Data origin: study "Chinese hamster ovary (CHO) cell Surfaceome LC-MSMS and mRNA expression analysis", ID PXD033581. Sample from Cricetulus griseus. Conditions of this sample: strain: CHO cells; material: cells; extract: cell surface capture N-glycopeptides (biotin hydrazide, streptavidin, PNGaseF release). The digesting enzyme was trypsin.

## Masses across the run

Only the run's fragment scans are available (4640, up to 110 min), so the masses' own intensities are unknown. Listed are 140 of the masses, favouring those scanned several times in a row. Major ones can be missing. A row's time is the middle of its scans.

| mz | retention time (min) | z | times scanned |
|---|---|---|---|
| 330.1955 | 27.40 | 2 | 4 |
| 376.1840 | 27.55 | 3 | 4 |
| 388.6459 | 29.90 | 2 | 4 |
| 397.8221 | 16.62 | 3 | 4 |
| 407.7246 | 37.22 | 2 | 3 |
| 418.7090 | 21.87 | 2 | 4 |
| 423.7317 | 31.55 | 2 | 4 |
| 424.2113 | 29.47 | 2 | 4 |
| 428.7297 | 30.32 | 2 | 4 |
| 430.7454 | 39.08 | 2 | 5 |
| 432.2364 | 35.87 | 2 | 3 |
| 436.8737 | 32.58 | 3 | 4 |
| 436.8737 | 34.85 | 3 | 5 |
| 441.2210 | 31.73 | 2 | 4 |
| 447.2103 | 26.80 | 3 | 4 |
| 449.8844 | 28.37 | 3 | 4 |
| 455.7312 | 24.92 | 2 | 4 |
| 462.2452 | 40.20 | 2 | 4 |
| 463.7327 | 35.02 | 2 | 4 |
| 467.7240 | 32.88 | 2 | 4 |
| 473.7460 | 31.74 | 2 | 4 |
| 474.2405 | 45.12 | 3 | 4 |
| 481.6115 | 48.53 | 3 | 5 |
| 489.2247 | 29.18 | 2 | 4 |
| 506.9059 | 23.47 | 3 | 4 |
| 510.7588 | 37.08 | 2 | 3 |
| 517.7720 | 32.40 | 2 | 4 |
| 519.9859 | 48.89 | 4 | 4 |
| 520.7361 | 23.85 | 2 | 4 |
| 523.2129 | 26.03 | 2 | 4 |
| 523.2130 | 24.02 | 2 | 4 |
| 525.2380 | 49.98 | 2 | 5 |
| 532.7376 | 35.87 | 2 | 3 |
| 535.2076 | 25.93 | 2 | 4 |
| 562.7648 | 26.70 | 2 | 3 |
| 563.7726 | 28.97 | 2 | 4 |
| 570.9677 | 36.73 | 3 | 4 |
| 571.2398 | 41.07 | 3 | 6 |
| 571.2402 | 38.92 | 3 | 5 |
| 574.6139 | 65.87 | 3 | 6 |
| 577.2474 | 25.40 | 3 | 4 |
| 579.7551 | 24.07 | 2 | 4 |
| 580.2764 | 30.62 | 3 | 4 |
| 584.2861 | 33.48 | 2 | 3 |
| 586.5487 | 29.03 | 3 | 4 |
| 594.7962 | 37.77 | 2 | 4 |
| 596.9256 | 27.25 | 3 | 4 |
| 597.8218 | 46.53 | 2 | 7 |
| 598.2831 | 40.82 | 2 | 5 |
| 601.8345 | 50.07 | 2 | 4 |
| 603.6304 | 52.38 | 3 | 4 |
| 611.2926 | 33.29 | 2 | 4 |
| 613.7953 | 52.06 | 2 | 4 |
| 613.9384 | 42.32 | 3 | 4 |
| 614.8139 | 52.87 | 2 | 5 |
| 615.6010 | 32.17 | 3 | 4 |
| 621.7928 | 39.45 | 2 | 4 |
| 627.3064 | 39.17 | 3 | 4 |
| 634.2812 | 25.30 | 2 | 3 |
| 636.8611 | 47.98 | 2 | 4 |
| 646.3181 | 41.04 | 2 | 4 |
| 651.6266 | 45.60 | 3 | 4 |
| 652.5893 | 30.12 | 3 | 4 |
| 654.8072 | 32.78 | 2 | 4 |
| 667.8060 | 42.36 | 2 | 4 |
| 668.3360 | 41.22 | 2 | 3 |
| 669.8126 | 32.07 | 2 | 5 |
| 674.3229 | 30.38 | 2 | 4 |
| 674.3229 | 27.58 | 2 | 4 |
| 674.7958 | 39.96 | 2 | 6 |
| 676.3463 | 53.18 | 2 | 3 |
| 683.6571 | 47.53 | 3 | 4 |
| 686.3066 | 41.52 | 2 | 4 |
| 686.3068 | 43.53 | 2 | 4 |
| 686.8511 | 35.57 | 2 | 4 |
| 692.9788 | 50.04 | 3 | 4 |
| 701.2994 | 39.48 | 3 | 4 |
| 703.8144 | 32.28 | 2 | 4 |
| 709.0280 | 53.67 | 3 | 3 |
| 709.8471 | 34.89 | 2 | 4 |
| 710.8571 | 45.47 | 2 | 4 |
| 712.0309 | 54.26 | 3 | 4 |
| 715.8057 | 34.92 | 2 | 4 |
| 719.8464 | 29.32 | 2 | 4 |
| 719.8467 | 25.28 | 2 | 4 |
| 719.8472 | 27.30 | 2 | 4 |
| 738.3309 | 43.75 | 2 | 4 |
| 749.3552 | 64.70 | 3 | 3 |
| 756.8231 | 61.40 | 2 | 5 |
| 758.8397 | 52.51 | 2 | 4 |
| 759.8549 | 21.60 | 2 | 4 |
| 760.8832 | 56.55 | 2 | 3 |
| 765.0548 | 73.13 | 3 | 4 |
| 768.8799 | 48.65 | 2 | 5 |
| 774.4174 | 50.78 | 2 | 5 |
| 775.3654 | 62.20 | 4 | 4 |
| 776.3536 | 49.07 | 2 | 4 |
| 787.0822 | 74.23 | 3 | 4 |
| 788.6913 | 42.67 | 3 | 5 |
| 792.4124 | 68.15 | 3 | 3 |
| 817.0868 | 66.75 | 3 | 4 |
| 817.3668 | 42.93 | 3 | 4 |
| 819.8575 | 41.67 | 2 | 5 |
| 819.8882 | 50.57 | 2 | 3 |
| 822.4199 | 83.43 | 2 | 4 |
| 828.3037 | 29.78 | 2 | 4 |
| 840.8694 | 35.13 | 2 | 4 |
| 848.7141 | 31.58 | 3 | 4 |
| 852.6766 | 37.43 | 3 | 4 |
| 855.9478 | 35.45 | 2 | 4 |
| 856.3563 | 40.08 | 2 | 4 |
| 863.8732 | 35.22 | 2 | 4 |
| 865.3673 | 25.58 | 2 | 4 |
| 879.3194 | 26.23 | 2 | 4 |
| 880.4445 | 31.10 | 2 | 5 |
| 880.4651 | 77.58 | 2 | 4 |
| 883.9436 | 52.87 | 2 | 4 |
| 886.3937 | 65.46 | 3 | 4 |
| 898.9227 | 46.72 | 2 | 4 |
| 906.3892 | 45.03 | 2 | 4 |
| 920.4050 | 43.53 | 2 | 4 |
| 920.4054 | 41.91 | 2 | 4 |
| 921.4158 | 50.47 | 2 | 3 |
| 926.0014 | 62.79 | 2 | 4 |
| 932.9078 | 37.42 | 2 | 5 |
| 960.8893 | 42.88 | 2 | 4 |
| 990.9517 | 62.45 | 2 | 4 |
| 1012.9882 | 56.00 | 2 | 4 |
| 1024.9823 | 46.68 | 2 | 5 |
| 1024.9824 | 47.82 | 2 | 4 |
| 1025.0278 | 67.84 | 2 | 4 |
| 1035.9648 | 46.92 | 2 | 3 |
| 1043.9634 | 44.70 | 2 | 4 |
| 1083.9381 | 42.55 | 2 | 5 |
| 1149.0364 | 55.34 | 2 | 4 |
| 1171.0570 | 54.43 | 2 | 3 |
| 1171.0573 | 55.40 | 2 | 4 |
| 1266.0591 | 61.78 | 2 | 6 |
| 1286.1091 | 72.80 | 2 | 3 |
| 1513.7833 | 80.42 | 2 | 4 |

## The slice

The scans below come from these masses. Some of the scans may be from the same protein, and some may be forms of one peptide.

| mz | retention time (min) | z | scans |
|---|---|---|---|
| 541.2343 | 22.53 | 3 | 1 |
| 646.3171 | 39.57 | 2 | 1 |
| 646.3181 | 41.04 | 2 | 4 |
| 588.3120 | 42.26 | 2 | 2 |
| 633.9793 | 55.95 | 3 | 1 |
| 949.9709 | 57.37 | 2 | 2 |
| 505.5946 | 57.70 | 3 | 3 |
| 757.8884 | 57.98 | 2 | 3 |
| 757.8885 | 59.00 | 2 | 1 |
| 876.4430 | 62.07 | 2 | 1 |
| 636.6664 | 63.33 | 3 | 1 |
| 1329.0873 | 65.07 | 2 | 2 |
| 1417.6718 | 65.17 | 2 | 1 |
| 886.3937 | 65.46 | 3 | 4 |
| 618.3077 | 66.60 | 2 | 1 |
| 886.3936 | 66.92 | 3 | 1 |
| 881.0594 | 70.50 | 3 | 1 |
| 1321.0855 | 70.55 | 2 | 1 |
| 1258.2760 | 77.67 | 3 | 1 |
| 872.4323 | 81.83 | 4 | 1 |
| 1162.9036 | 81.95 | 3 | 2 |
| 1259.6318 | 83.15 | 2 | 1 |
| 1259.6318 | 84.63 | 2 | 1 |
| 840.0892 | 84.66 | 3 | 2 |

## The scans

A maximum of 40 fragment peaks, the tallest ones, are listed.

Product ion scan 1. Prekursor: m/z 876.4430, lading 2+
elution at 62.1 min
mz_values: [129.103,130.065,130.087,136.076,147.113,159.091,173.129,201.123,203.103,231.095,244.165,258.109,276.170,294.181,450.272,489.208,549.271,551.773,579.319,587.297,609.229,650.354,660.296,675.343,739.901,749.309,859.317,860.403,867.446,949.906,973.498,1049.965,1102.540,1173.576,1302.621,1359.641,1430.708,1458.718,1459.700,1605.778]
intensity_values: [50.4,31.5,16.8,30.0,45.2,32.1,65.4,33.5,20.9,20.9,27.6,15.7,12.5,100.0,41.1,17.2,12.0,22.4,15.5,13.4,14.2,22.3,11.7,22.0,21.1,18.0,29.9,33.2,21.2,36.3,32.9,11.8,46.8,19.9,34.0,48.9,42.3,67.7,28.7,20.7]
Assignments: y1-H2O (129.103); y1-NH3 (130.087); y1 (147.113); int(TV-CO) (173.129); int(TV) (201.123); int(AEG) (258.109); y2-H2O (276.170); y2 (294.181); y4 (450.272); b10^2+ (551.773); y5 (579.319); b11^2+ (587.297); y6 (650.354); b6 (660.296); y13^2+ (739.901); precursor-H2O^2+ (867.446); b9 (973.498); b10 (1102.540); b11 (1173.576); b12 (1302.621); b13 (1359.641); a14 (1430.708); b14 (1458.718); b15 (1605.778)
Rank 1: ASN[Deamidated]RTETVLEAEGVFK
Assignment confidence: 0.95

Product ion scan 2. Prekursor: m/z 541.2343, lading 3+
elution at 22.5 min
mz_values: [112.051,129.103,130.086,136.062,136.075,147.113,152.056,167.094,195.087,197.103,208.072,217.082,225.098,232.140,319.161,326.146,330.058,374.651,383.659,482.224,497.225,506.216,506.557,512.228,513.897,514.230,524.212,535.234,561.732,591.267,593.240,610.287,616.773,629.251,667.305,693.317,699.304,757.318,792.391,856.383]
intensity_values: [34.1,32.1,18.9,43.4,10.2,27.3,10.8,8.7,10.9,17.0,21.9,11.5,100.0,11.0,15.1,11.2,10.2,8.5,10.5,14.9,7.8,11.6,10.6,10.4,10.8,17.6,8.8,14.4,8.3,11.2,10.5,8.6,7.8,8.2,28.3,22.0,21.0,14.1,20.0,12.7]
Assignments: y1-H2O (129.103); y1-NH3 (130.086); imm. Y (136.075); y1 (147.113); a2 (197.103); int(TN[Deamidated]) (217.082); b2 (225.098); y3 (319.161); b3 (326.146); b7-H2O^2+ (374.651); b7^2+ (383.659); y4 (482.224); y8^2+ (497.225); y13^3+ (512.228); b5-H2O (524.212); precursor-H2O^3+ (535.234); b10-H2O^2+ (561.732); y10^2+ (591.267); y5 (610.287); b6 (629.251); y12-CH4SO^2+ (667.305); y6-CH4SO (693.317); y12^2+ (699.304); y6 (757.318); y7-CH4SO (792.391); y7 (856.383)
Rank 1: SHTN[Deamidated]TSHVM[Oxidation]QYGN[Deamidated]K
Assignment confidence: 0.99

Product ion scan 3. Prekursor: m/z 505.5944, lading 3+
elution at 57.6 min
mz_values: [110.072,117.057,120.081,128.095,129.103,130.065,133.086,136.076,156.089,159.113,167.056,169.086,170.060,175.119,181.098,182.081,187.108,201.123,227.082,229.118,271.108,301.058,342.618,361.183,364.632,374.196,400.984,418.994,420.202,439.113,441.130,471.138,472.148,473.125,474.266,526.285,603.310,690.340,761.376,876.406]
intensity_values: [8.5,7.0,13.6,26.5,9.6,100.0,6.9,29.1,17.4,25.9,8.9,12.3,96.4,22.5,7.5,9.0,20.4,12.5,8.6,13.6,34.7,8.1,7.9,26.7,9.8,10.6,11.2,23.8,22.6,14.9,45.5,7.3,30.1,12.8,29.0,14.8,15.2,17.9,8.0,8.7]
Assignments: y1 (175.119); y3^2+ (181.098); a2 (201.123); b2 (229.118); y3 (361.183); y4 (474.266); b5 (526.285); y5 (603.310); y6 (690.340); y7 (761.376); y8 (876.406)
Rank 1: LDPTVLDASELAN[Deamidated]R
Assignment confidence: 0.98

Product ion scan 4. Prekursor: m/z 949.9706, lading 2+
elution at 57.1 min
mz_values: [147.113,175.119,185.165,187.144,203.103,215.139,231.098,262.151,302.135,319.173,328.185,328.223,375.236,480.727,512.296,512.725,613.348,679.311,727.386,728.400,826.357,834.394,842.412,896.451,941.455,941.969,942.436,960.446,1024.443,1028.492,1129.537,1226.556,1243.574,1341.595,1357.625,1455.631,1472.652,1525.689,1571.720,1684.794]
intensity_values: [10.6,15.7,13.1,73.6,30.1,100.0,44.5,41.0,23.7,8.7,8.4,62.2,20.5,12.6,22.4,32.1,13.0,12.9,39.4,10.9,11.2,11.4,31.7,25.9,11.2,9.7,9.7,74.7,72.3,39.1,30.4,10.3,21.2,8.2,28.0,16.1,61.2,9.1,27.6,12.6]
Assignments: y1 (175.119); a2 (187.144); b2 (215.139); y2 (262.151); int(LVD) (328.185); b3 (328.223); y3 (375.236); y4 (512.296); y5 (613.348); y11^2+ (679.311); y6 (727.386); y14-NH3^2+ (834.394); y7 (842.412); precursor-NH3^2+ (941.455); y8 (1028.492); y9 (1129.537); y10-NH3 (1226.556); y10 (1243.574); y11 (1357.625); y12-NH3 (1455.631); y12 (1472.652); y13 (1571.720); y14 (1684.794)
Rank 1: TILVDNNTWN[Deamidated]NTHISR
Assignment confidence: 0.95

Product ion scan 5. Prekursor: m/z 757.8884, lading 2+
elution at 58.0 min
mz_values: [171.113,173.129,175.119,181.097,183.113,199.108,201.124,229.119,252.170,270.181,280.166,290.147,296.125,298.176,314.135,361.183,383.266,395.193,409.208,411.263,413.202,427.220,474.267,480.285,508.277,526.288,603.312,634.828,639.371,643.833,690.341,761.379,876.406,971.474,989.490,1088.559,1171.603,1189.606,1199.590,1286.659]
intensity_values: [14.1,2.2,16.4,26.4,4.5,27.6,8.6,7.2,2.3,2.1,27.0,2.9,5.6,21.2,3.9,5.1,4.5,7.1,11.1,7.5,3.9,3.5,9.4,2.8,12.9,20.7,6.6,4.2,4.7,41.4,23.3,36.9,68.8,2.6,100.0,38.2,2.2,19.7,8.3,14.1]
Same neutral mass as scan 3, in a different charge state and at about the same time. The peaks in common include that scan's b5, y1, y3, y4, y5, y6, y7 and y8.
Assignments: int(PT-CO) (171.113); y1 (175.119); int(PT-H2O) (181.097); int(PT) (199.108); a2 (201.124); b2 (229.119); y2 (290.147); int(DPT-H2O) (296.125); a3 (298.176); int(DPT) (314.135); y3 (361.183); b4-H2O (409.208); int(PTVL) (411.263); int(DPTV) (413.202); b4 (427.220); y4 (474.267); b5-H2O (508.277); b5 (526.288); y5 (603.312); y12-H2O^2+ (634.828); b6 (639.371); y12^2+ (643.833); y6 (690.341); y7 (761.379); y8 (876.406); y9-H2O (971.474); y9 (989.490); y10 (1088.559); y11-H2O (1171.603); y11 (1189.606); y12 (1286.659)
Rank 1: LDPTVLDASELAN[Deamidated]R
Assignment confidence: 0.99

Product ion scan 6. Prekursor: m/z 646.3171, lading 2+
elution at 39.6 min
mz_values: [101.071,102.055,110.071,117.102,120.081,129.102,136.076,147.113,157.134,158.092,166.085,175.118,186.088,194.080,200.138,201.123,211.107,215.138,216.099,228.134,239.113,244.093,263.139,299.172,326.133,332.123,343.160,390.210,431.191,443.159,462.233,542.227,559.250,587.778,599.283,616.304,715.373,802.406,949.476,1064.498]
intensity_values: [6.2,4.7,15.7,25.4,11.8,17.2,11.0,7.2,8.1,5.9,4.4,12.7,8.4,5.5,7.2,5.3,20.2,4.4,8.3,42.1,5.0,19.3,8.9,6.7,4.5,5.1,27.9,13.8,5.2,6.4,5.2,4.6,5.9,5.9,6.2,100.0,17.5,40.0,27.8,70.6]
Assignments: imm. Q (101.071); imm. E (102.055); imm. F (120.081); y1-NH3 (158.092); y1 (175.118); a2 (200.138); b2-NH3 (211.107); int(GGT) (216.099); b2 (228.134); int(QN[Deamidated]) (244.093); b3-NH3 (326.133); b3 (343.160); y4 (390.210); b5-H2O (559.250); y11-H2O^2+ (587.778); y6-NH3 (599.283); y6 (616.304); y7 (715.373); y8 (802.406); y9 (949.476); y10 (1064.498)
Rank 1: VQN[Deamidated]FSVPEGGTR
Assignment confidence: 0.99

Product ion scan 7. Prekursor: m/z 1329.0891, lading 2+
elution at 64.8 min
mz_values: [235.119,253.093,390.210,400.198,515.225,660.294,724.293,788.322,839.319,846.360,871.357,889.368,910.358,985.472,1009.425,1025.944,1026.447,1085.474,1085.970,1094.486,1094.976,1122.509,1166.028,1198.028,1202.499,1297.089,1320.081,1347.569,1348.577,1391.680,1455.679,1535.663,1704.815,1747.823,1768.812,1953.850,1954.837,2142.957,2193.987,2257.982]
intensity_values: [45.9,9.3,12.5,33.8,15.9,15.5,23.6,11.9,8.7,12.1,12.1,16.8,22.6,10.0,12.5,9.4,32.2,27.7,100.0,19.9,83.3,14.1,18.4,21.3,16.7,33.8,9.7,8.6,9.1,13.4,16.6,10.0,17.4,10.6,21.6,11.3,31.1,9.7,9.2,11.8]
Assignments: b3 (400.198); b4 (515.225); y6-CH4SO (660.294); y6 (724.293); b7 (788.322); y7 (839.319); y8-CH4SO (846.360); b8-H2O (871.357); b8 (889.368); y8 (910.358); y9 (1009.425); y10 (1122.509); y22-CH4SO^2+ (1166.028); y22^2+ (1198.028); b11 (1202.499); precursor-CH4SO^2+ (1297.089); precursor-H2O^2+ (1320.081); y13-CH4SO (1391.680); y13 (1455.679); b14 (1535.663); y16-CH4SO (1704.815); b16 (1747.823); y16 (1768.812); y20 (2142.957); y21-CH4SO (2193.987); y21 (2257.982)
Rank 1: YVHDGSETPTDSFVLVAN[Deamidated]ASEM[Oxidation]DR
Assignment confidence: 0.90

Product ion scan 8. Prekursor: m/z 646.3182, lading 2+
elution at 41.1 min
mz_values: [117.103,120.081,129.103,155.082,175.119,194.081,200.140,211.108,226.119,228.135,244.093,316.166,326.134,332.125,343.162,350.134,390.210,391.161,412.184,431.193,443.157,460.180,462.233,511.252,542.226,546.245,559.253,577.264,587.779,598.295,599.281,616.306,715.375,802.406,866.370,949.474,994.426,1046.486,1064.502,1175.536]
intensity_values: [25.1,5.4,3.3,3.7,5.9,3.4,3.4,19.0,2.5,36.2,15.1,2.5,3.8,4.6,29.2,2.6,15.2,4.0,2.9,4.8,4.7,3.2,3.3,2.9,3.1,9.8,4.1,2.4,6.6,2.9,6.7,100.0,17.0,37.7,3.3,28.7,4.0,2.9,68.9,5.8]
The same precursor as scan 6, but 2 min later. Shared peaks include scan 6's b3, y1, y4, y6, y7, y8, y9 and y10.
Assignments: imm. F (120.081); y1 (175.119); a2 (200.140); b2-NH3 (211.108); b2 (228.135); int(QN[Deamidated]) (244.093); b3-NH3 (326.134); int(N[Deamidated]FS-H2O) (332.125); b3 (343.162); int(N[Deamidated]FS) (350.134); y4 (390.210); int(QN[Deamidated]F) (391.161); b5-H2O (559.253); b5 (577.264); y11-H2O^2+ (587.779); y6-H2O (598.295); y6-NH3 (599.281); y6 (616.306); y7 (715.375); y8 (802.406); y9 (949.474); y10-H2O (1046.486); y10 (1064.502); y11-NH3 (1175.536)
Rank 1: VQN[Deamidated]FSVPEGGTR
Assignment confidence: 0.99

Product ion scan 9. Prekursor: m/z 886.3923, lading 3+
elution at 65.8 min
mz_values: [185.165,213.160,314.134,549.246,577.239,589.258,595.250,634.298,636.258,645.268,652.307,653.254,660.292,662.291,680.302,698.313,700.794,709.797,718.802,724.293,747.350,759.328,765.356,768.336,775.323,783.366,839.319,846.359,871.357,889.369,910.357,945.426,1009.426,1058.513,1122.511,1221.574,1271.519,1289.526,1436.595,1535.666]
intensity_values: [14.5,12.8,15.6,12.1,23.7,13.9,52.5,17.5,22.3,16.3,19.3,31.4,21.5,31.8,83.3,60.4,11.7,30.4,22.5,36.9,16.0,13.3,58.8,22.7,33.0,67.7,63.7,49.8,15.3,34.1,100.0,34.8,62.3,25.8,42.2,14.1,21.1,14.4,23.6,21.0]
Same neutral mass as scan 7, at another charge. The peaks in common include scan 7's b8, b14, y6, y7, y8, y9 and y10.
Assignments: int(VL-CO) (185.165); int(VL) (213.160); int(PTD) (314.134); y5-CH4SO (589.258); b12-H2O^2+ (636.258); b12^2+ (645.268); y5 (653.254); y6-CH4SO (660.292); b13-H2O^2+ (709.797); b13^2+ (718.802); y6 (724.293); b14-H2O^2+ (759.328); b14^2+ (768.336); y7-CH4SO (775.323); y7 (839.319); y8-CH4SO (846.359); b8-H2O (871.357); b8 (889.369); y8 (910.357); y9-CH4SO (945.426); y9 (1009.426); y10-CH4SO (1058.513); y10 (1122.511); y11 (1221.574); b12-H2O (1271.519); b12 (1289.526); b13 (1436.595); b14 (1535.666)
Rank 1: YVHDGSETPTDSFVLVAN[Deamidated]ASEM[Oxidation]DR
Assignment confidence: 0.90

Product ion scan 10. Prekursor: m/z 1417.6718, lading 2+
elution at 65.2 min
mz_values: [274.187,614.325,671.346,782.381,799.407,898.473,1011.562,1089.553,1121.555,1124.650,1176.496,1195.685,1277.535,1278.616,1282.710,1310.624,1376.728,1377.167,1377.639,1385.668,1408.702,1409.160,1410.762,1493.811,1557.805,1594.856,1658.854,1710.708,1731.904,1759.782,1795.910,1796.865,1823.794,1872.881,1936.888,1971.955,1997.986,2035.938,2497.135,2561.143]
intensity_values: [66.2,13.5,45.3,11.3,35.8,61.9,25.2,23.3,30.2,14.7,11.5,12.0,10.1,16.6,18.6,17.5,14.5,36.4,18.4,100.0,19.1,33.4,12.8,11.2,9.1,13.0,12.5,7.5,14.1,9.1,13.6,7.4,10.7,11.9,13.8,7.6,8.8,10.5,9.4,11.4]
Assignments: y2 (274.187); y5 (614.325); y6 (671.346); y7-NH3 (782.381); y7 (799.407); y8 (898.473); y9 (1011.562); y20-CH4SO^2+ (1089.553); y20^2+ (1121.555); y10 (1124.650); b10 (1176.496); y11 (1195.685); b11 (1277.535); y12 (1282.710); y23^2+ (1310.624); precursor-CH4SO^2+ (1385.668); precursor-NH3^2+ (1409.160); y13 (1410.762); y14-CH4SO (1493.811); y14 (1557.805); y15-CH4SO (1594.856); y15 (1658.854); b15 (1710.708); y16-CH4SO (1731.904); b16-CH4SO (1759.782); y16 (1795.910); b16 (1823.794); b17-CH4SO (1872.881); b17 (1936.888); b18-CH4SO (1971.955); y18 (1997.986); b18 (2035.938); b23 (2561.143)
Rank 1: VN[Deamidated]YTNPFSN[Deamidated]HTM[Oxidation]QSALIVQGPQDVR
Assignment confidence: 0.95

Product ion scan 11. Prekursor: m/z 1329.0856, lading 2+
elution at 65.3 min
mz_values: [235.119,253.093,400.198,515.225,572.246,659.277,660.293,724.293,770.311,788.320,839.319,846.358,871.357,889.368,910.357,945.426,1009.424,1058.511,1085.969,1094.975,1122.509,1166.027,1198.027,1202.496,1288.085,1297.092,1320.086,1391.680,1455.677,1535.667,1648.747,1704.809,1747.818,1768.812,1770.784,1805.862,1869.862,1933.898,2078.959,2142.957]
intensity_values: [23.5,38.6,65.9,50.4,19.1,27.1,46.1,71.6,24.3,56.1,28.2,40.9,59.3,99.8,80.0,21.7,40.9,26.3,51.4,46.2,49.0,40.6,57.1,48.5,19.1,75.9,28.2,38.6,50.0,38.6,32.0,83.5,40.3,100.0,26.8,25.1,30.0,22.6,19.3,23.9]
Same neutral mass as scan 9, at another charge. Shared peaks include scan 9's b8, b14, y6, y7, y8, y9 and y10.
Assignments: int(HD) (253.093); b3 (400.198); b4 (515.225); b5 (572.246); b6 (659.277); y6-CH4SO (660.293); y6 (724.293); b7-H2O (770.311); b7 (788.320); y7 (839.319); y8-CH4SO (846.358); b8-H2O (871.357); b8 (889.368); y8 (910.357); y9-CH4SO (945.426); y9 (1009.424); y10-CH4SO (1058.511); y10 (1122.509); y22-CH4SO^2+ (1166.027); y22^2+ (1198.027); b11 (1202.496); precursor-CH4SO^2+ (1297.092); precursor-H2O^2+ (1320.086); y13-CH4SO (1391.680); y13 (1455.677); b14 (1535.667); b15 (1648.747); y16-CH4SO (1704.809); b16 (1747.818); y16 (1768.812); y17-CH4SO (1805.862); y17 (1869.862); y20-CH4SO (2078.959); y20 (2142.957)
Rank 1: YVHDGSETPTDSFVLVAN[Deamidated]ASEM[Oxidation]DR
Assignment confidence: 0.99

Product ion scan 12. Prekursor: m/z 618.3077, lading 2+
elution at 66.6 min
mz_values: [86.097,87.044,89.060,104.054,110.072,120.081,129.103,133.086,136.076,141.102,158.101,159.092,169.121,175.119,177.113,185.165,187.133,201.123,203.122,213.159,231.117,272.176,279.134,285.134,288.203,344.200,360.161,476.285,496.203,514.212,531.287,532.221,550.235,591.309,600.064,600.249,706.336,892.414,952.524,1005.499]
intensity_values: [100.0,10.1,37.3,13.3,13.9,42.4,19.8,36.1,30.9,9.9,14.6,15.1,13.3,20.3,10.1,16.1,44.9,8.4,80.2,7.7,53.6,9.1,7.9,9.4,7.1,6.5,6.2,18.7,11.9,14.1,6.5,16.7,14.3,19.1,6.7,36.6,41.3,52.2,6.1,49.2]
Assignments: imm. L/I (86.097); imm. M (104.054); imm. W (159.092); y1 (175.119); int(VL-CO) (185.165); a2 (203.122); int(VL) (213.159); b2 (231.117); y2 (288.203); b3 (344.200); y4 (476.285); y5 (591.309); y6 (706.336); y7 (892.414); y8 (1005.499)
Rank 1: MVLWN[Deamidated]DSTIR
Assignment confidence: 0.99

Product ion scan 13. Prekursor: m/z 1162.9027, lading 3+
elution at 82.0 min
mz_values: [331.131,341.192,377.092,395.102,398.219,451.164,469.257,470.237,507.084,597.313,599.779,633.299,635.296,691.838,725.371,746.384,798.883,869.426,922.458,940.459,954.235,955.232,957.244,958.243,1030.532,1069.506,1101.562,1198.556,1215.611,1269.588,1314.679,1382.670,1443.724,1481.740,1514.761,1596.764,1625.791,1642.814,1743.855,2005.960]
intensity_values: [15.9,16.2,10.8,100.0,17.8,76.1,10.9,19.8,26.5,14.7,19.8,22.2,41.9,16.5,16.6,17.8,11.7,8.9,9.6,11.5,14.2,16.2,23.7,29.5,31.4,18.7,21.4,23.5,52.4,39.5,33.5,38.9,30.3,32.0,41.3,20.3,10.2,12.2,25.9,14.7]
Assignments: y3 (341.192); b3 (398.219); b4 (469.257); y4 (470.237); b5 (597.313); b11^2+ (599.779); y5 (633.299); b12^2+ (635.296); b13^2+ (691.838); b6 (725.371); y6 (746.384); b15^2+ (798.883); b8 (869.426); b9-H2O (922.458); b9 (940.459); y9 (1030.532); b10 (1069.506); y10 (1101.562); b11 (1198.556); y11 (1215.611); b12 (1269.588); y12 (1314.679); b13 (1382.670); y13 (1443.724); b14 (1481.740); y14 (1514.761); b15 (1596.764); y15-NH3 (1625.791); y15 (1642.814); precursor^2+ (1743.855); y18 (2005.960)
Rank 1: LFHAQQGSAEEALVN[Deamidated]FTQAEVNAGNILYEHGK
Assignment confidence: 0.99

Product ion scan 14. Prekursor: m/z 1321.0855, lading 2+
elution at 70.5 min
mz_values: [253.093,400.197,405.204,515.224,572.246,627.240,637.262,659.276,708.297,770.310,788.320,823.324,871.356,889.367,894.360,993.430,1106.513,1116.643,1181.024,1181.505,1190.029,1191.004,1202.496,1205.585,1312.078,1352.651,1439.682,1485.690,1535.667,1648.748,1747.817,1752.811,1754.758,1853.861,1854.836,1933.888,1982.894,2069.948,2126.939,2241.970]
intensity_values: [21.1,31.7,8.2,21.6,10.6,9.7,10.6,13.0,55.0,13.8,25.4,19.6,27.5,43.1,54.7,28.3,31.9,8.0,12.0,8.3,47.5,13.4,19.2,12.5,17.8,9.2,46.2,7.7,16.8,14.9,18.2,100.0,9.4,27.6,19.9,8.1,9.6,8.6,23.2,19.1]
Against scan 9, this peptide measures about 16.00 Da lighter. Shared peaks include that scan's b8 and b14. Shifted by that mass: that scan's y5 to 637.262, y6 to 708.297, y7 to 823.324, y8 to 894.360, y9 to 993.430.
Assignments: int(HD) (253.093); b3 (400.197); b4 (515.224); b5 (572.246); y5 (637.262); b6 (659.276); y6 (708.297); b7-H2O (770.310); b7 (788.320); y7 (823.324); b8-H2O (871.356); b8 (889.367); y8 (894.360); y9 (993.430); y10 (1106.513); y22-H2O^2+ (1181.024); y22-NH3^2+ (1181.505); y22^2+ (1190.029); b11 (1202.496); y11 (1205.585); precursor-H2O^2+ (1312.078); y12 (1352.651); y13 (1439.682); b14 (1535.667); b15 (1648.748); b16 (1747.817); y16 (1752.811); y17 (1853.861); b18 (1933.888); y18 (1982.894); y19 (2069.948); y20 (2126.939); y21 (2241.970)
Rank 1: YVHDGSETPTDSFVLVAN[Deamidated]ASEMDR
Assignment confidence: 0.99

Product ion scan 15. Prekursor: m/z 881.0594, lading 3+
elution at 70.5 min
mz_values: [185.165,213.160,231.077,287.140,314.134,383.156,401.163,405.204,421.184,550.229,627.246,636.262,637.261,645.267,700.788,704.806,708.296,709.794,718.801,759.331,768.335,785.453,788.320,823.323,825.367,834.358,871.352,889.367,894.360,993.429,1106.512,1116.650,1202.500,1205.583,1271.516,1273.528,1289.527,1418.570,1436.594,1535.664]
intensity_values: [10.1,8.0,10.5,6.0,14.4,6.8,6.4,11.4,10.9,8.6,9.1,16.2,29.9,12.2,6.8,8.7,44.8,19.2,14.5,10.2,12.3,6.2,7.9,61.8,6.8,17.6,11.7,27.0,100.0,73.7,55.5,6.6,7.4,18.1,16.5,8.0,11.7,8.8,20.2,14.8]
The same neutral mass as scan 14, in a different charge state and at about the same time. Recurring here: scan 14's b14, y5, y6, y7, y8, y9, y10 and y11.
Assignments: int(VL-CO) (185.165); int(VL) (213.160); int(PTD) (314.134); int(PTDS) (401.163); y3 (421.184); y4 (550.229); b12-H2O^2+ (636.262); y5 (637.261); b12^2+ (645.267); y6 (708.296); b13-H2O^2+ (709.794); b13^2+ (718.801); b14-H2O^2+ (759.331); b14^2+ (768.335); b7 (788.320); y7 (823.323); b8-H2O (871.352); b8 (889.367); y8 (894.360); y9 (993.429); y10 (1106.512); b11 (1202.500); y11 (1205.583); b12-H2O (1271.516); b12 (1289.527); b13 (1436.594); b14 (1535.664)
Rank 1: YVHDGSETPTDSFVLVAN[Deamidated]ASEMDR
Assignment confidence: 0.99

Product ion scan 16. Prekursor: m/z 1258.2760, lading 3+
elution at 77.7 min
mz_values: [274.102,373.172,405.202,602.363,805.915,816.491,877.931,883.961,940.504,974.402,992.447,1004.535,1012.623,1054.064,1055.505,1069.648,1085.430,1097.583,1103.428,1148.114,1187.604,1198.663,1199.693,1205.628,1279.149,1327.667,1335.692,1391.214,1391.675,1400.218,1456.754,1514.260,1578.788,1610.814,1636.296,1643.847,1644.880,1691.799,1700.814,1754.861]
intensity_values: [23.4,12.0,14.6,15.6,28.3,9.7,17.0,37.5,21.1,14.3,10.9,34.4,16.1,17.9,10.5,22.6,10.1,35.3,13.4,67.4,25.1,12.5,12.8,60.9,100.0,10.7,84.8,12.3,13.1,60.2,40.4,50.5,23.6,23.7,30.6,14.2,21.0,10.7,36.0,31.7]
Assignments: b3 (274.102); b4 (373.172); y16^2+ (805.915); y17^2+ (883.961); y18^2+ (940.504); b9 (974.402); y19^2+ (1004.535); y20^2+ (1054.064); b10-H2O (1085.430); y21^2+ (1097.583); b10 (1103.428); y22^2+ (1148.114); y11 (1187.604); y23^2+ (1205.628); y24^2+ (1279.149); y25^2+ (1335.692); y26-H2O^2+ (1391.214); y26^2+ (1400.218); y27^2+ (1456.754); y28^2+ (1514.260); y29^2+ (1578.788); y16 (1610.814); y30^2+ (1636.296); y31-H2O^2+ (1691.799); y31^2+ (1700.814)
Rank 1: GSEVEDEDLELFN[Deamidated]TSVQLRPPGTAPGPETAAFIER
Assignment confidence: 0.98

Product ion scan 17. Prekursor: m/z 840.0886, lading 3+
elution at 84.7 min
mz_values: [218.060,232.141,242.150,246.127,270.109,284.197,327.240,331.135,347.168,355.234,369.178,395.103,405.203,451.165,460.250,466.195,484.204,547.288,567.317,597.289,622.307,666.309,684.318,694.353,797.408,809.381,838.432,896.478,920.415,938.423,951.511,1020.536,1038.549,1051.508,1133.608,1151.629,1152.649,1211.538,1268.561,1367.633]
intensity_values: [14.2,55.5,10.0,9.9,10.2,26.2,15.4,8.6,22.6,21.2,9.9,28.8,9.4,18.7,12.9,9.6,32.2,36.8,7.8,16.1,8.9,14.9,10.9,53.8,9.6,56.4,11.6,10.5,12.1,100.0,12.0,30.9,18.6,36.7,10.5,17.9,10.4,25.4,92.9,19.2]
Assignments: y2 (232.141); int(GLA) (242.150); int(PGD) (270.109); b3 (284.197); a4 (327.240); y3 (347.168); b4 (355.234); int(PGDV) (369.178); y4 (460.250); y5 (547.288); y6 (694.353); y7 (809.381); y8-H2O (920.415); y8 (938.423); b11-NH3 (1020.536); y9 (1051.508)
Rank 1: LGLAPGDVNISLVGC[+58.0055]IEDFSIN[+0.9840]GR
Assignment confidence: 0.90

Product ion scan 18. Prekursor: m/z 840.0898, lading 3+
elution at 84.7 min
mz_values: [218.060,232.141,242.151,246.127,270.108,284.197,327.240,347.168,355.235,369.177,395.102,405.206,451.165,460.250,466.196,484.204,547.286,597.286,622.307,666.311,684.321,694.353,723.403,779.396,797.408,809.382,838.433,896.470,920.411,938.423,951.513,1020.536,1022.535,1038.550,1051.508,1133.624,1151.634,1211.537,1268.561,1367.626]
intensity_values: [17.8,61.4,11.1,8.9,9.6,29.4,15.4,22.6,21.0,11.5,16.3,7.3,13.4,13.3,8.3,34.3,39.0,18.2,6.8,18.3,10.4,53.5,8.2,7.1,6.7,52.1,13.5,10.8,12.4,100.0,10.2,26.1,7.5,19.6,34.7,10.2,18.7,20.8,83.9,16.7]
The same precursor as scan 17 and at about the same time. Recurring here: scan 17's y2, y3, y4, y5, y6, y7, y8 and y9.
Assignments: y2 (232.141); int(GLA) (242.151); int(PGD) (270.108); b3 (284.197); a4 (327.240); y3 (347.168); b4 (355.235); int(PGDV) (369.177); y4 (460.250); y5 (547.286); y6 (694.353); b8 (723.403); y7 (809.382); y8-H2O (920.411); y8 (938.423); b11-NH3 (1020.536); y9 (1051.508); b12-NH3 (1133.624)
Rank 1: LGLAPGDVNISLVGC[+58.0055]IEDFSIN[+0.9840]GR
Assignment confidence: 0.90

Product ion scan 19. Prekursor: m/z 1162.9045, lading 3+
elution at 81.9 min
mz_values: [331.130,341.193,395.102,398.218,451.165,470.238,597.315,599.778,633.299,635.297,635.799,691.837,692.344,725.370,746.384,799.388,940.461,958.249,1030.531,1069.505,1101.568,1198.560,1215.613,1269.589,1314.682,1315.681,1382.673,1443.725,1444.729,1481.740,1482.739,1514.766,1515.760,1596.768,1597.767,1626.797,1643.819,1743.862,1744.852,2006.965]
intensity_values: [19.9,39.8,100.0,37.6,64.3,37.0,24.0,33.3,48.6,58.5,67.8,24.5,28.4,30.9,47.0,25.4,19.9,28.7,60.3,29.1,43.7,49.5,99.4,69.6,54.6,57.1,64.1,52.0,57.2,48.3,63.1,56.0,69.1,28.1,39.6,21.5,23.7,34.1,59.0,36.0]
The same precursor as scan 13 and at about the same time. Shared peaks include scan 13's y5, y6, y9, y10, y11, y12, y13 and y14.
Assignments: y3 (341.193); b3 (398.218); y4 (470.238); b5 (597.315); b11^2+ (599.778); y5 (633.299); b12^2+ (635.297); b12^2+ M+1 (635.799); b13^2+ (691.837); b13^2+ M+1 (692.344); b6 (725.370); y6 (746.384); b9 (940.461); y9 (1030.531); b10 (1069.505); y10 (1101.568); b11 (1198.560); y11 (1215.613); b12 (1269.589); y12 (1314.682); y12 M+1 (1315.681); b13 (1382.673); y13 (1443.725); y13 M+1 (1444.729); b14 (1481.740); b14 M+1 (1482.739); y14 (1514.766); y14 M+1 (1515.760); b15 (1596.768); b15 M+1 (1597.767); precursor^2+ (1743.862)
Rank 1: LFHAQQGSAEEALVN[Deamidated]FTQAEVNAGNILYEHGK
Assignment confidence: 0.80
Not ruled out: LFHAQQGSAEEALVNFTQAEVNAGNILYEHGK as its M+1 isotope, 0.10
A deamidated peptide is hard to tell from a heavier isotope of the unmodified one.

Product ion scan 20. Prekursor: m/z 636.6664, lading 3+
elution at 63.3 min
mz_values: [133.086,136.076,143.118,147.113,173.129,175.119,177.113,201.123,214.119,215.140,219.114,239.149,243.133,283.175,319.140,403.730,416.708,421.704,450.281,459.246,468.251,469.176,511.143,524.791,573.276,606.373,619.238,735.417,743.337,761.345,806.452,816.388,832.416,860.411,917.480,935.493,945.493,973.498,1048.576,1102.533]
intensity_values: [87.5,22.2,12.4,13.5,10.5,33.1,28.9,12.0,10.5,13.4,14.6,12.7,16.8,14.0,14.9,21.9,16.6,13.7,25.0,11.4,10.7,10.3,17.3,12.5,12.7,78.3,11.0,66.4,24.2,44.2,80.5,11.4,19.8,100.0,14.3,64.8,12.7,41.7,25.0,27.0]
Compared with scan 1, the neutral mass is about 156.11 Da heavier. The peaks in common include that scan's b9 and b10. Moved by the same mass: that scan's y2 to 450.281 (y3 here), y4 to 606.373 (y5 here), y5 to 735.417 (y6 here), y6 to 806.452 (y7 here).
Assignments: int(TV-CO) (173.129); y1 (175.119); int(TV) (201.123); int(LE-CO) (215.140); int(LE) (243.133); y7^2+ (403.730); b8-H2O^2+ (421.704); y3 (450.281); y8-H2O^2+ (459.246); y8^2+ (468.251); y9^2+ (524.791); y5 (606.373); y6 (735.417); b7-H2O (743.337); b7 (761.345); y7 (806.452); a8 (832.416); b8 (860.411); y8-H2O (917.480); y8 (935.493); b9 (973.498); y9 (1048.576); b10 (1102.533)
Rank 1: ASN[Deamidated]RTETVLEAEGVFKR
Assignment confidence: 0.90

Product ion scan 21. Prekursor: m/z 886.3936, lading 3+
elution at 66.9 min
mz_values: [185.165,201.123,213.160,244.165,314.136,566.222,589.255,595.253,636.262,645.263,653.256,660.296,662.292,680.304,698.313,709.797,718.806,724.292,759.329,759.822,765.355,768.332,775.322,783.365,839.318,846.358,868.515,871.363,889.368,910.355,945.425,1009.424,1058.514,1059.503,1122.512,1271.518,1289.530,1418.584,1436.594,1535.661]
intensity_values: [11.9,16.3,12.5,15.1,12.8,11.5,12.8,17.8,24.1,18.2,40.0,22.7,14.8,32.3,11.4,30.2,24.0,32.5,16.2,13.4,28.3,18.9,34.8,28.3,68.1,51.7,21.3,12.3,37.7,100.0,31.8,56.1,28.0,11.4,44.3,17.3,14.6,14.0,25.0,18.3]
Same neutral mass as scan 11, at another charge, but 2 min later. Shared peaks include that scan's b8, b14, y6, y7, y8, y9 and y10.
Assignments: int(VL-CO) (185.165); int(VL) (213.160); int(PTD) (314.136); y4 (566.222); y5-CH4SO (589.255); b12-H2O^2+ (636.262); b12^2+ (645.263); y5 (653.256); y6-CH4SO (660.296); b13-H2O^2+ (709.797); b13^2+ (718.806); y6 (724.292); b14-H2O^2+ (759.329); b14^2+ (768.332); y7-CH4SO (775.322); y7 (839.318); y8-CH4SO (846.358); b8-H2O (871.363); b8 (889.368); y8 (910.355); y9-CH4SO (945.425); y9 (1009.424); y10-CH4SO (1058.514); y10 (1122.512); b12-H2O (1271.518); b12 (1289.530); b13-H2O (1418.584); b13 (1436.594); b14 (1535.661)
Rank 1: YVHDGSETPTDSFVLVAN[Deamidated]ASEM[Oxidation]DR
Assignment confidence: 0.90

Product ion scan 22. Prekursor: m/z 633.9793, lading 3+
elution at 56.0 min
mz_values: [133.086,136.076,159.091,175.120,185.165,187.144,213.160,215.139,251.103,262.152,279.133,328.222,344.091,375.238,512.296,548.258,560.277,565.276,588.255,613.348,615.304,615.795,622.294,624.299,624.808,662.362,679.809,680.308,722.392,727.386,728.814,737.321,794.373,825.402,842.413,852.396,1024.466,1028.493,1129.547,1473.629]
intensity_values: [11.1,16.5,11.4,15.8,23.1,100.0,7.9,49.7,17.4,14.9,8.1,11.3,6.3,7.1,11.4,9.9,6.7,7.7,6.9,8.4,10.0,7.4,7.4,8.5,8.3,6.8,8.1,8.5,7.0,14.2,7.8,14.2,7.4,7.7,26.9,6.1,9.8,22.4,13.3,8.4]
Relative to scan 4, this peptide measures about 0.99 Da heavier. Recurring here: that scan's y2, y3, y4, y5, y6, y7, y8 and y9. Shifted by that mass, divided by the ion's charge: scan 4's y11^2+ to 679.809, y12 to 1473.629.
Assignments: imm. W (159.091); y1 (175.120); int(LV-CO) (185.165); a2 (187.144); int(LV) (213.160); b2 (215.139); y2 (262.152); b3 (328.222); y3 (375.238); y4 (512.296); y9^2+ (565.276); y5 (613.348); y10^2+ (622.294); y11^2+ (679.809); y11^2+ M+1 (680.308); y6 (727.386); y12-NH3^2+ (728.814); y12^2+ (737.321); y7 (842.413); y8 (1028.493); y9 (1129.547); y12 (1473.629)
Rank 1: TILVDN[Deamidated]NTWN[Deamidated]NTHISR
Assignment confidence: 0.85
Not ruled out: TILVDNN[Deamidated]TWN[Deamidated]NTHISR, 0.10
These differ only in where the modification sits.

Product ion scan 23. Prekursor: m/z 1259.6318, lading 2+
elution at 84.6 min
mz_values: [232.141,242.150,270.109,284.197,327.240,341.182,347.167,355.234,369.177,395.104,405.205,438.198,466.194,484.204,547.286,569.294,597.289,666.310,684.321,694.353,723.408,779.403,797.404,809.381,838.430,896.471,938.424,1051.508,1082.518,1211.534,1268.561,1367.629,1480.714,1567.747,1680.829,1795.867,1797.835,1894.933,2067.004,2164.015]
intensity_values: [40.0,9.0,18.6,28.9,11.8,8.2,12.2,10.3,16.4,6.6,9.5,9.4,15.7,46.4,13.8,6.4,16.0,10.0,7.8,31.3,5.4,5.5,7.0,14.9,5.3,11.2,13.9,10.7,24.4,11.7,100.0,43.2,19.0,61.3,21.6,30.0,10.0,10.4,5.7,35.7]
The same neutral mass as scan 18, at another charge and at about the same time. A modification may sit on another residue here, which would move the fragments between the two sites. Recurring here: scan 18's b3, b4, b8 and y2.
Assignments: y2 (232.141); int(GLA) (242.150); int(PGD) (270.109); b3 (284.197); a4 (327.240); b4 (355.234); int(PGDV) (369.177); int(PGDVN[+0.9840]) (484.204); int(PGDVN[+0.9840]I) (597.289); y12^2+ (684.321); b8 (723.408); b9 (838.430); y20^2+ (1082.518); y10 (1211.534); y11 (1268.561); y12 (1367.629); y13 (1480.714); y14 (1567.747); y15 (1680.829); y16 (1795.867); y17 (1894.933); y20 (2164.015)
Rank 1: LGLAPGDVN[+0.9840]ISLVGC[+58.0055]IEDFSINGR
Assignment confidence: 0.80
Not ruled out: LGLAPGDVNISLVGC[+58.0055]IEDFSIN[+0.9840]GR, 0.10
These differ only in where the modification sits.

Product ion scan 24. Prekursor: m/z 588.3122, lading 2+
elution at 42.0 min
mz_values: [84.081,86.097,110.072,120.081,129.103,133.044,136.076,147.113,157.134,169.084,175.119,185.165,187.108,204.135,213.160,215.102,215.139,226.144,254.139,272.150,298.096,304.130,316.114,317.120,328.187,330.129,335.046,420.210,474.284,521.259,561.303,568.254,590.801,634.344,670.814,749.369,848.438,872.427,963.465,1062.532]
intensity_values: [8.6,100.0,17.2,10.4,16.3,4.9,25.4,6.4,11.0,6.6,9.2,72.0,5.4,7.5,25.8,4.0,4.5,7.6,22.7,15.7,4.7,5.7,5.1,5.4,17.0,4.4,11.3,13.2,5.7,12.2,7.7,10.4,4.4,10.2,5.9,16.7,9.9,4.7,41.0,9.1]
Assignments: imm. K-NH3 (84.081); imm. L/I (86.097); y1-H2O (129.103); y1 (147.113); a2 (185.165); y2-NH3 (187.108); y2 (204.135); b2 (213.160); int(VD) (215.102); int(LT) (215.139); b3 (328.187); int(DVN[Deamidated]) (330.129); y4 (420.210); y5 (521.259); y6 (634.344); y7 (749.369); y8 (848.438); y9 (963.465); y10 (1062.532)
Rank 1: IVDVN[Deamidated]LTSEGK
Assignment confidence: 0.99

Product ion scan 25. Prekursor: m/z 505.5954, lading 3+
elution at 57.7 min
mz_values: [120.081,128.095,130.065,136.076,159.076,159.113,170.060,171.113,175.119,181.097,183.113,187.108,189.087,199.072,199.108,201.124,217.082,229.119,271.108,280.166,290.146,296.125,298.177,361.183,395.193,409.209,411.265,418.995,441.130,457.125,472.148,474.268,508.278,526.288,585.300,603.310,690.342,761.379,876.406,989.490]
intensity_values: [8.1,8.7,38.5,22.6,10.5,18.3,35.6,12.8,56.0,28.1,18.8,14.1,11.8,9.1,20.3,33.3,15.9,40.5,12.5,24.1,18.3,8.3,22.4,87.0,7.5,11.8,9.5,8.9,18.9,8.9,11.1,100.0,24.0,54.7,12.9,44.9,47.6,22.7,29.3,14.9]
The same neutral mass as scan 5, in a different charge state and at about the same time. Shared peaks include scan 5's y2, y3, y4, y5, y6, y7, y8 and y9.
Assignments: int(AS) (159.076); int(PT-CO) (171.113); y1 (175.119); y3^2+ (181.097); int(SE-CO) (189.087); int(SE-H2O) (199.072); int(PT) (199.108); a2 (201.124); int(SE) (217.082); b2 (229.119); y2 (290.146); a3 (298.177); y3 (361.183); b4-H2O (409.209); y4 (474.268); b5-H2O (508.278); b5 (526.288); y5-H2O (585.300); y5 (603.310); y6 (690.342); y7 (761.379); y8 (876.406); y9 (989.490)
Rank 1: LDPTVLDASELAN[Deamidated]R
Assignment confidence: 0.99

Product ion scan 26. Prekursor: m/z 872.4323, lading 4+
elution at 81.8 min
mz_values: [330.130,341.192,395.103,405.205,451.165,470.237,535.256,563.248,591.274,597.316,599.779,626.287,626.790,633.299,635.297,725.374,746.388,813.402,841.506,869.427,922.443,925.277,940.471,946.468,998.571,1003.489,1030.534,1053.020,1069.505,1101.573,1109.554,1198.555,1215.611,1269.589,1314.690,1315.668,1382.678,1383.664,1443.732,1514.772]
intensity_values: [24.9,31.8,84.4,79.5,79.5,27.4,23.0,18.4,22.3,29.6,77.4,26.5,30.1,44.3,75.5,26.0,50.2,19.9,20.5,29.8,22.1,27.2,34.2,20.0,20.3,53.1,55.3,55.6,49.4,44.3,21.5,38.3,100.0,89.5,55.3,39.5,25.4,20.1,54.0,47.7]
The same neutral mass as scan 13, at another charge and at about the same time. The peaks in common include that scan's y5, y6, y9, y10, y11, y12, y13 and y14.
Assignments: int(AEE) (330.130); y3 (341.192); y4 (470.237); b10^2+ (535.256); b11-NH3^2+ (591.274); b5 (597.316); b11^2+ (599.779); b12-H2O^2+ (626.287); b12-NH3^2+ (626.790); y5 (633.299); b12^2+ (635.297); b6 (725.374); y6 (746.388); y15-NH3^2+ (813.402); b8 (869.427); b9-H2O (922.443); b9 (940.471); y18^2+ (1003.489); y9 (1030.534); y19^2+ (1053.020); b10 (1069.505); y10 (1101.573); y20^2+ (1109.554); b11 (1198.555); y11 (1215.611); b12 (1269.589); y12 (1314.690); b13 (1382.678); y13 (1443.732); y14 (1514.772)
Rank 1: LFHAQQGSAEEALVN[Deamidated]FTQAEVNAGNILYEHGK
Assignment confidence: 0.65
Not ruled out: LFHAQQGSAEEALVNFTQ[Deamidated]AEVNAGNILYEHGK, 0.10
These differ only in where the modification sits.

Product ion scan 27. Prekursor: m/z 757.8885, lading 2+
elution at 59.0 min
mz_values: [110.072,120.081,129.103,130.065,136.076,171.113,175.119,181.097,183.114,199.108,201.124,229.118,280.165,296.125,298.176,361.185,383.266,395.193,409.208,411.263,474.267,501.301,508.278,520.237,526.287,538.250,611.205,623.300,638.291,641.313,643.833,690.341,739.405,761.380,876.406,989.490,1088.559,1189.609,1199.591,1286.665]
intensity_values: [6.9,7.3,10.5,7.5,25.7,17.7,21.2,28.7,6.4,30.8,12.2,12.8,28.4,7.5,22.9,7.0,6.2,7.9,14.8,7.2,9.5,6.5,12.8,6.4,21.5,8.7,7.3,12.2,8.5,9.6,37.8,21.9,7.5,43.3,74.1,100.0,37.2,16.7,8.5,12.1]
The same precursor as scan 5. The peaks in common include scan 5's y6, y7, y8, y9, y10, y11, y12 and y12^2+.
Assignments: int(PT-CO) (171.113); y1 (175.119); int(PT-H2O) (181.097); int(PT) (199.108); a2 (201.124); b2 (229.118); a3 (298.176); y3 (361.185); b4-H2O (409.208); int(PTVL) (411.263); y4 (474.267); b5-H2O (508.278); b5 (526.287); y12^2+ (643.833); y6 (690.341); y7 (761.380); y8 (876.406); y9 (989.490); y10 (1088.559); y11 (1189.609); y12 (1286.665)
Rank 1: LDPTVLDASELAN[Deamidated]R
Assignment confidence: 0.98

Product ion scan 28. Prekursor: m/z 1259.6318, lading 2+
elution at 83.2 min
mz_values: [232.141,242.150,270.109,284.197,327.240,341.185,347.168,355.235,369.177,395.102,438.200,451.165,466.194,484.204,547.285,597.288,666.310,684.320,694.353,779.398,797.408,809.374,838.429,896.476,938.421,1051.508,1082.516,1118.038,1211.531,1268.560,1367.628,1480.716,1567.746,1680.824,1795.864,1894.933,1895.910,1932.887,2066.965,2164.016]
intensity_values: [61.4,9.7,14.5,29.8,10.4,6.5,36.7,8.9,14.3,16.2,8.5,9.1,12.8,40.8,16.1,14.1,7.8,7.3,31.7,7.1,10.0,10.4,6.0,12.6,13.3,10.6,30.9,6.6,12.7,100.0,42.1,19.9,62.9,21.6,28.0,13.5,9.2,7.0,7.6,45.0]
The same neutral mass as scan 18, in a different charge state, but 2 min earlier. A modification may sit on another residue here, which would move the fragments between the two sites. Shared peaks include that scan's b3, b4 and y2.
Assignments: y2 (232.141); int(GLA) (242.150); int(PGD) (270.109); b3 (284.197); a4 (327.240); b4 (355.235); int(PGDV) (369.177); int(PGDVN[+0.9840]) (484.204); int(PGDVN[+0.9840]I) (597.288); y12^2+ (684.320); b9 (838.429); y20^2+ (1082.516); y21^2+ (1118.038); y10 (1211.531); y11 (1268.560); y12 (1367.628); y13 (1480.716); y14 (1567.746); y15 (1680.824); y16 (1795.864); y17 (1894.933); y19 (2066.965); y20 (2164.016)
Rank 1: LGLAPGDVN[+0.9840]ISLVGC[+58.0055]IEDFSINGR
Assignment confidence: 0.90

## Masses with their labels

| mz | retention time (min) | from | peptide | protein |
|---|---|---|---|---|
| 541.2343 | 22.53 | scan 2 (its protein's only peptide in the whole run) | SHTN[Deamidated]TSHVM[Oxidation]QYGN[Deamidated]K | Lgmn (rests on one peptide) |
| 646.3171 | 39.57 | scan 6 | VQN[Deamidated]FSVPEGGTR | Cspg4 |
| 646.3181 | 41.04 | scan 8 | VQN[Deamidated]FSVPEGGTR | Cspg4 |
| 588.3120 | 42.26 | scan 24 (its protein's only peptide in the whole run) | IVDVN[Deamidated]LTSEGK | Transmembrane 9 superfamily member (G3GZU9) (rests on one peptide) |
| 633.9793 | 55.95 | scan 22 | TILVDN[Deamidated]NTWN[Deamidated]NTHISR (site uncertain) | Stt3a |
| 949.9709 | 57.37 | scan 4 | TILVDNNTWN[Deamidated]NTHISR | Stt3a |
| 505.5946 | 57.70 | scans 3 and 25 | LDPTVLDASELAN[Deamidated]R | Cspg4 |
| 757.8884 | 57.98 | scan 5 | LDPTVLDASELAN[Deamidated]R | Cspg4 |
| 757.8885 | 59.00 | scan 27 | LDPTVLDASELAN[Deamidated]R | Cspg4 |
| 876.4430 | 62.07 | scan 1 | ASN[Deamidated]RTETVLEAEGVFK | CD109 antigen (A0A061I994) |
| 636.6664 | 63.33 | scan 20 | ASN[Deamidated]RTETVLEAEGVFKR | CD109 antigen (A0A061I994) |
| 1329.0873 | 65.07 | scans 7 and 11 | YVHDGSETPTDSFVLVAN[Deamidated]ASEM[Oxidation]DR | Cspg4 |
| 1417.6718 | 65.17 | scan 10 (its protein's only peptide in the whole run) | VN[Deamidated]YTNPFSN[Deamidated]HTM[Oxidation]QSALIVQGPQDVR | Pacc1 (rests on one peptide) |
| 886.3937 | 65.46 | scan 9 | YVHDGSETPTDSFVLVAN[Deamidated]ASEM[Oxidation]DR | Cspg4 |
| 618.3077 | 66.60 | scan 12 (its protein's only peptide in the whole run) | MVLWN[Deamidated]DSTIR | Atp6v0a2 (rests on one peptide) |
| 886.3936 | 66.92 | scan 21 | YVHDGSETPTDSFVLVAN[Deamidated]ASEM[Oxidation]DR | Cspg4 |
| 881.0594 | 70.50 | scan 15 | YVHDGSETPTDSFVLVAN[Deamidated]ASEMDR | Cspg4 |
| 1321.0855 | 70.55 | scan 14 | YVHDGSETPTDSFVLVAN[Deamidated]ASEMDR | Cspg4 |
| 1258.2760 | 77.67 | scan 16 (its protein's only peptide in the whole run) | GSEVEDEDLELFN[Deamidated]TSVQLRPPGTAPGPETAAFIER | ER membrane protein complex subunit 10 (A0A8C2LY30) (rests on one peptide) |
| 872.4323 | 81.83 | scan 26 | LFHAQQGSAEEALVN[Deamidated]FTQAEVNAGNILYEHGK (uncertain) | Cspg4, if the peptide is right |
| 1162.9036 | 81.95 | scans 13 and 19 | LFHAQQGSAEEALVN[Deamidated]FTQAEVNAGNILYEHGK | Cspg4 |
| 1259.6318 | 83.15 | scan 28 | LGLAPGDVN[+0.9840]ISLVGC[+58.0055]IEDFSINGR | Cspg4 |
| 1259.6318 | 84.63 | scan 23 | LGLAPGDVN[+0.9840]ISLVGC[+58.0055]IEDFSINGR (site uncertain) | Cspg4 |
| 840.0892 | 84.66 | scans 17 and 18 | LGLAPGDVNISLVGC[+58.0055]IEDFSIN[+0.9840]GR | Cspg4 |

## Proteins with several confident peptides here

- Scans 1 and 20: 2 peptides of CD109 antigen (H671_4g11682, A0A061I994). These scans cover residues 69-85 of its 1503 residues.
- Scans 3, 5, 6, 7, 8, 9, 11, 13, 14, 15, 17, 18, 19, 21, 23, 25, 27 and 28: 5 peptides of Chondroitin sulfate proteoglycan 4 (Cspg4, A0A9J7JMH9). These scans cover residues 340-363, 1363-1374, 1433-1456, 1632-1663 and 2064-2077 of its 2323 residues. Scan 26 may belong here too.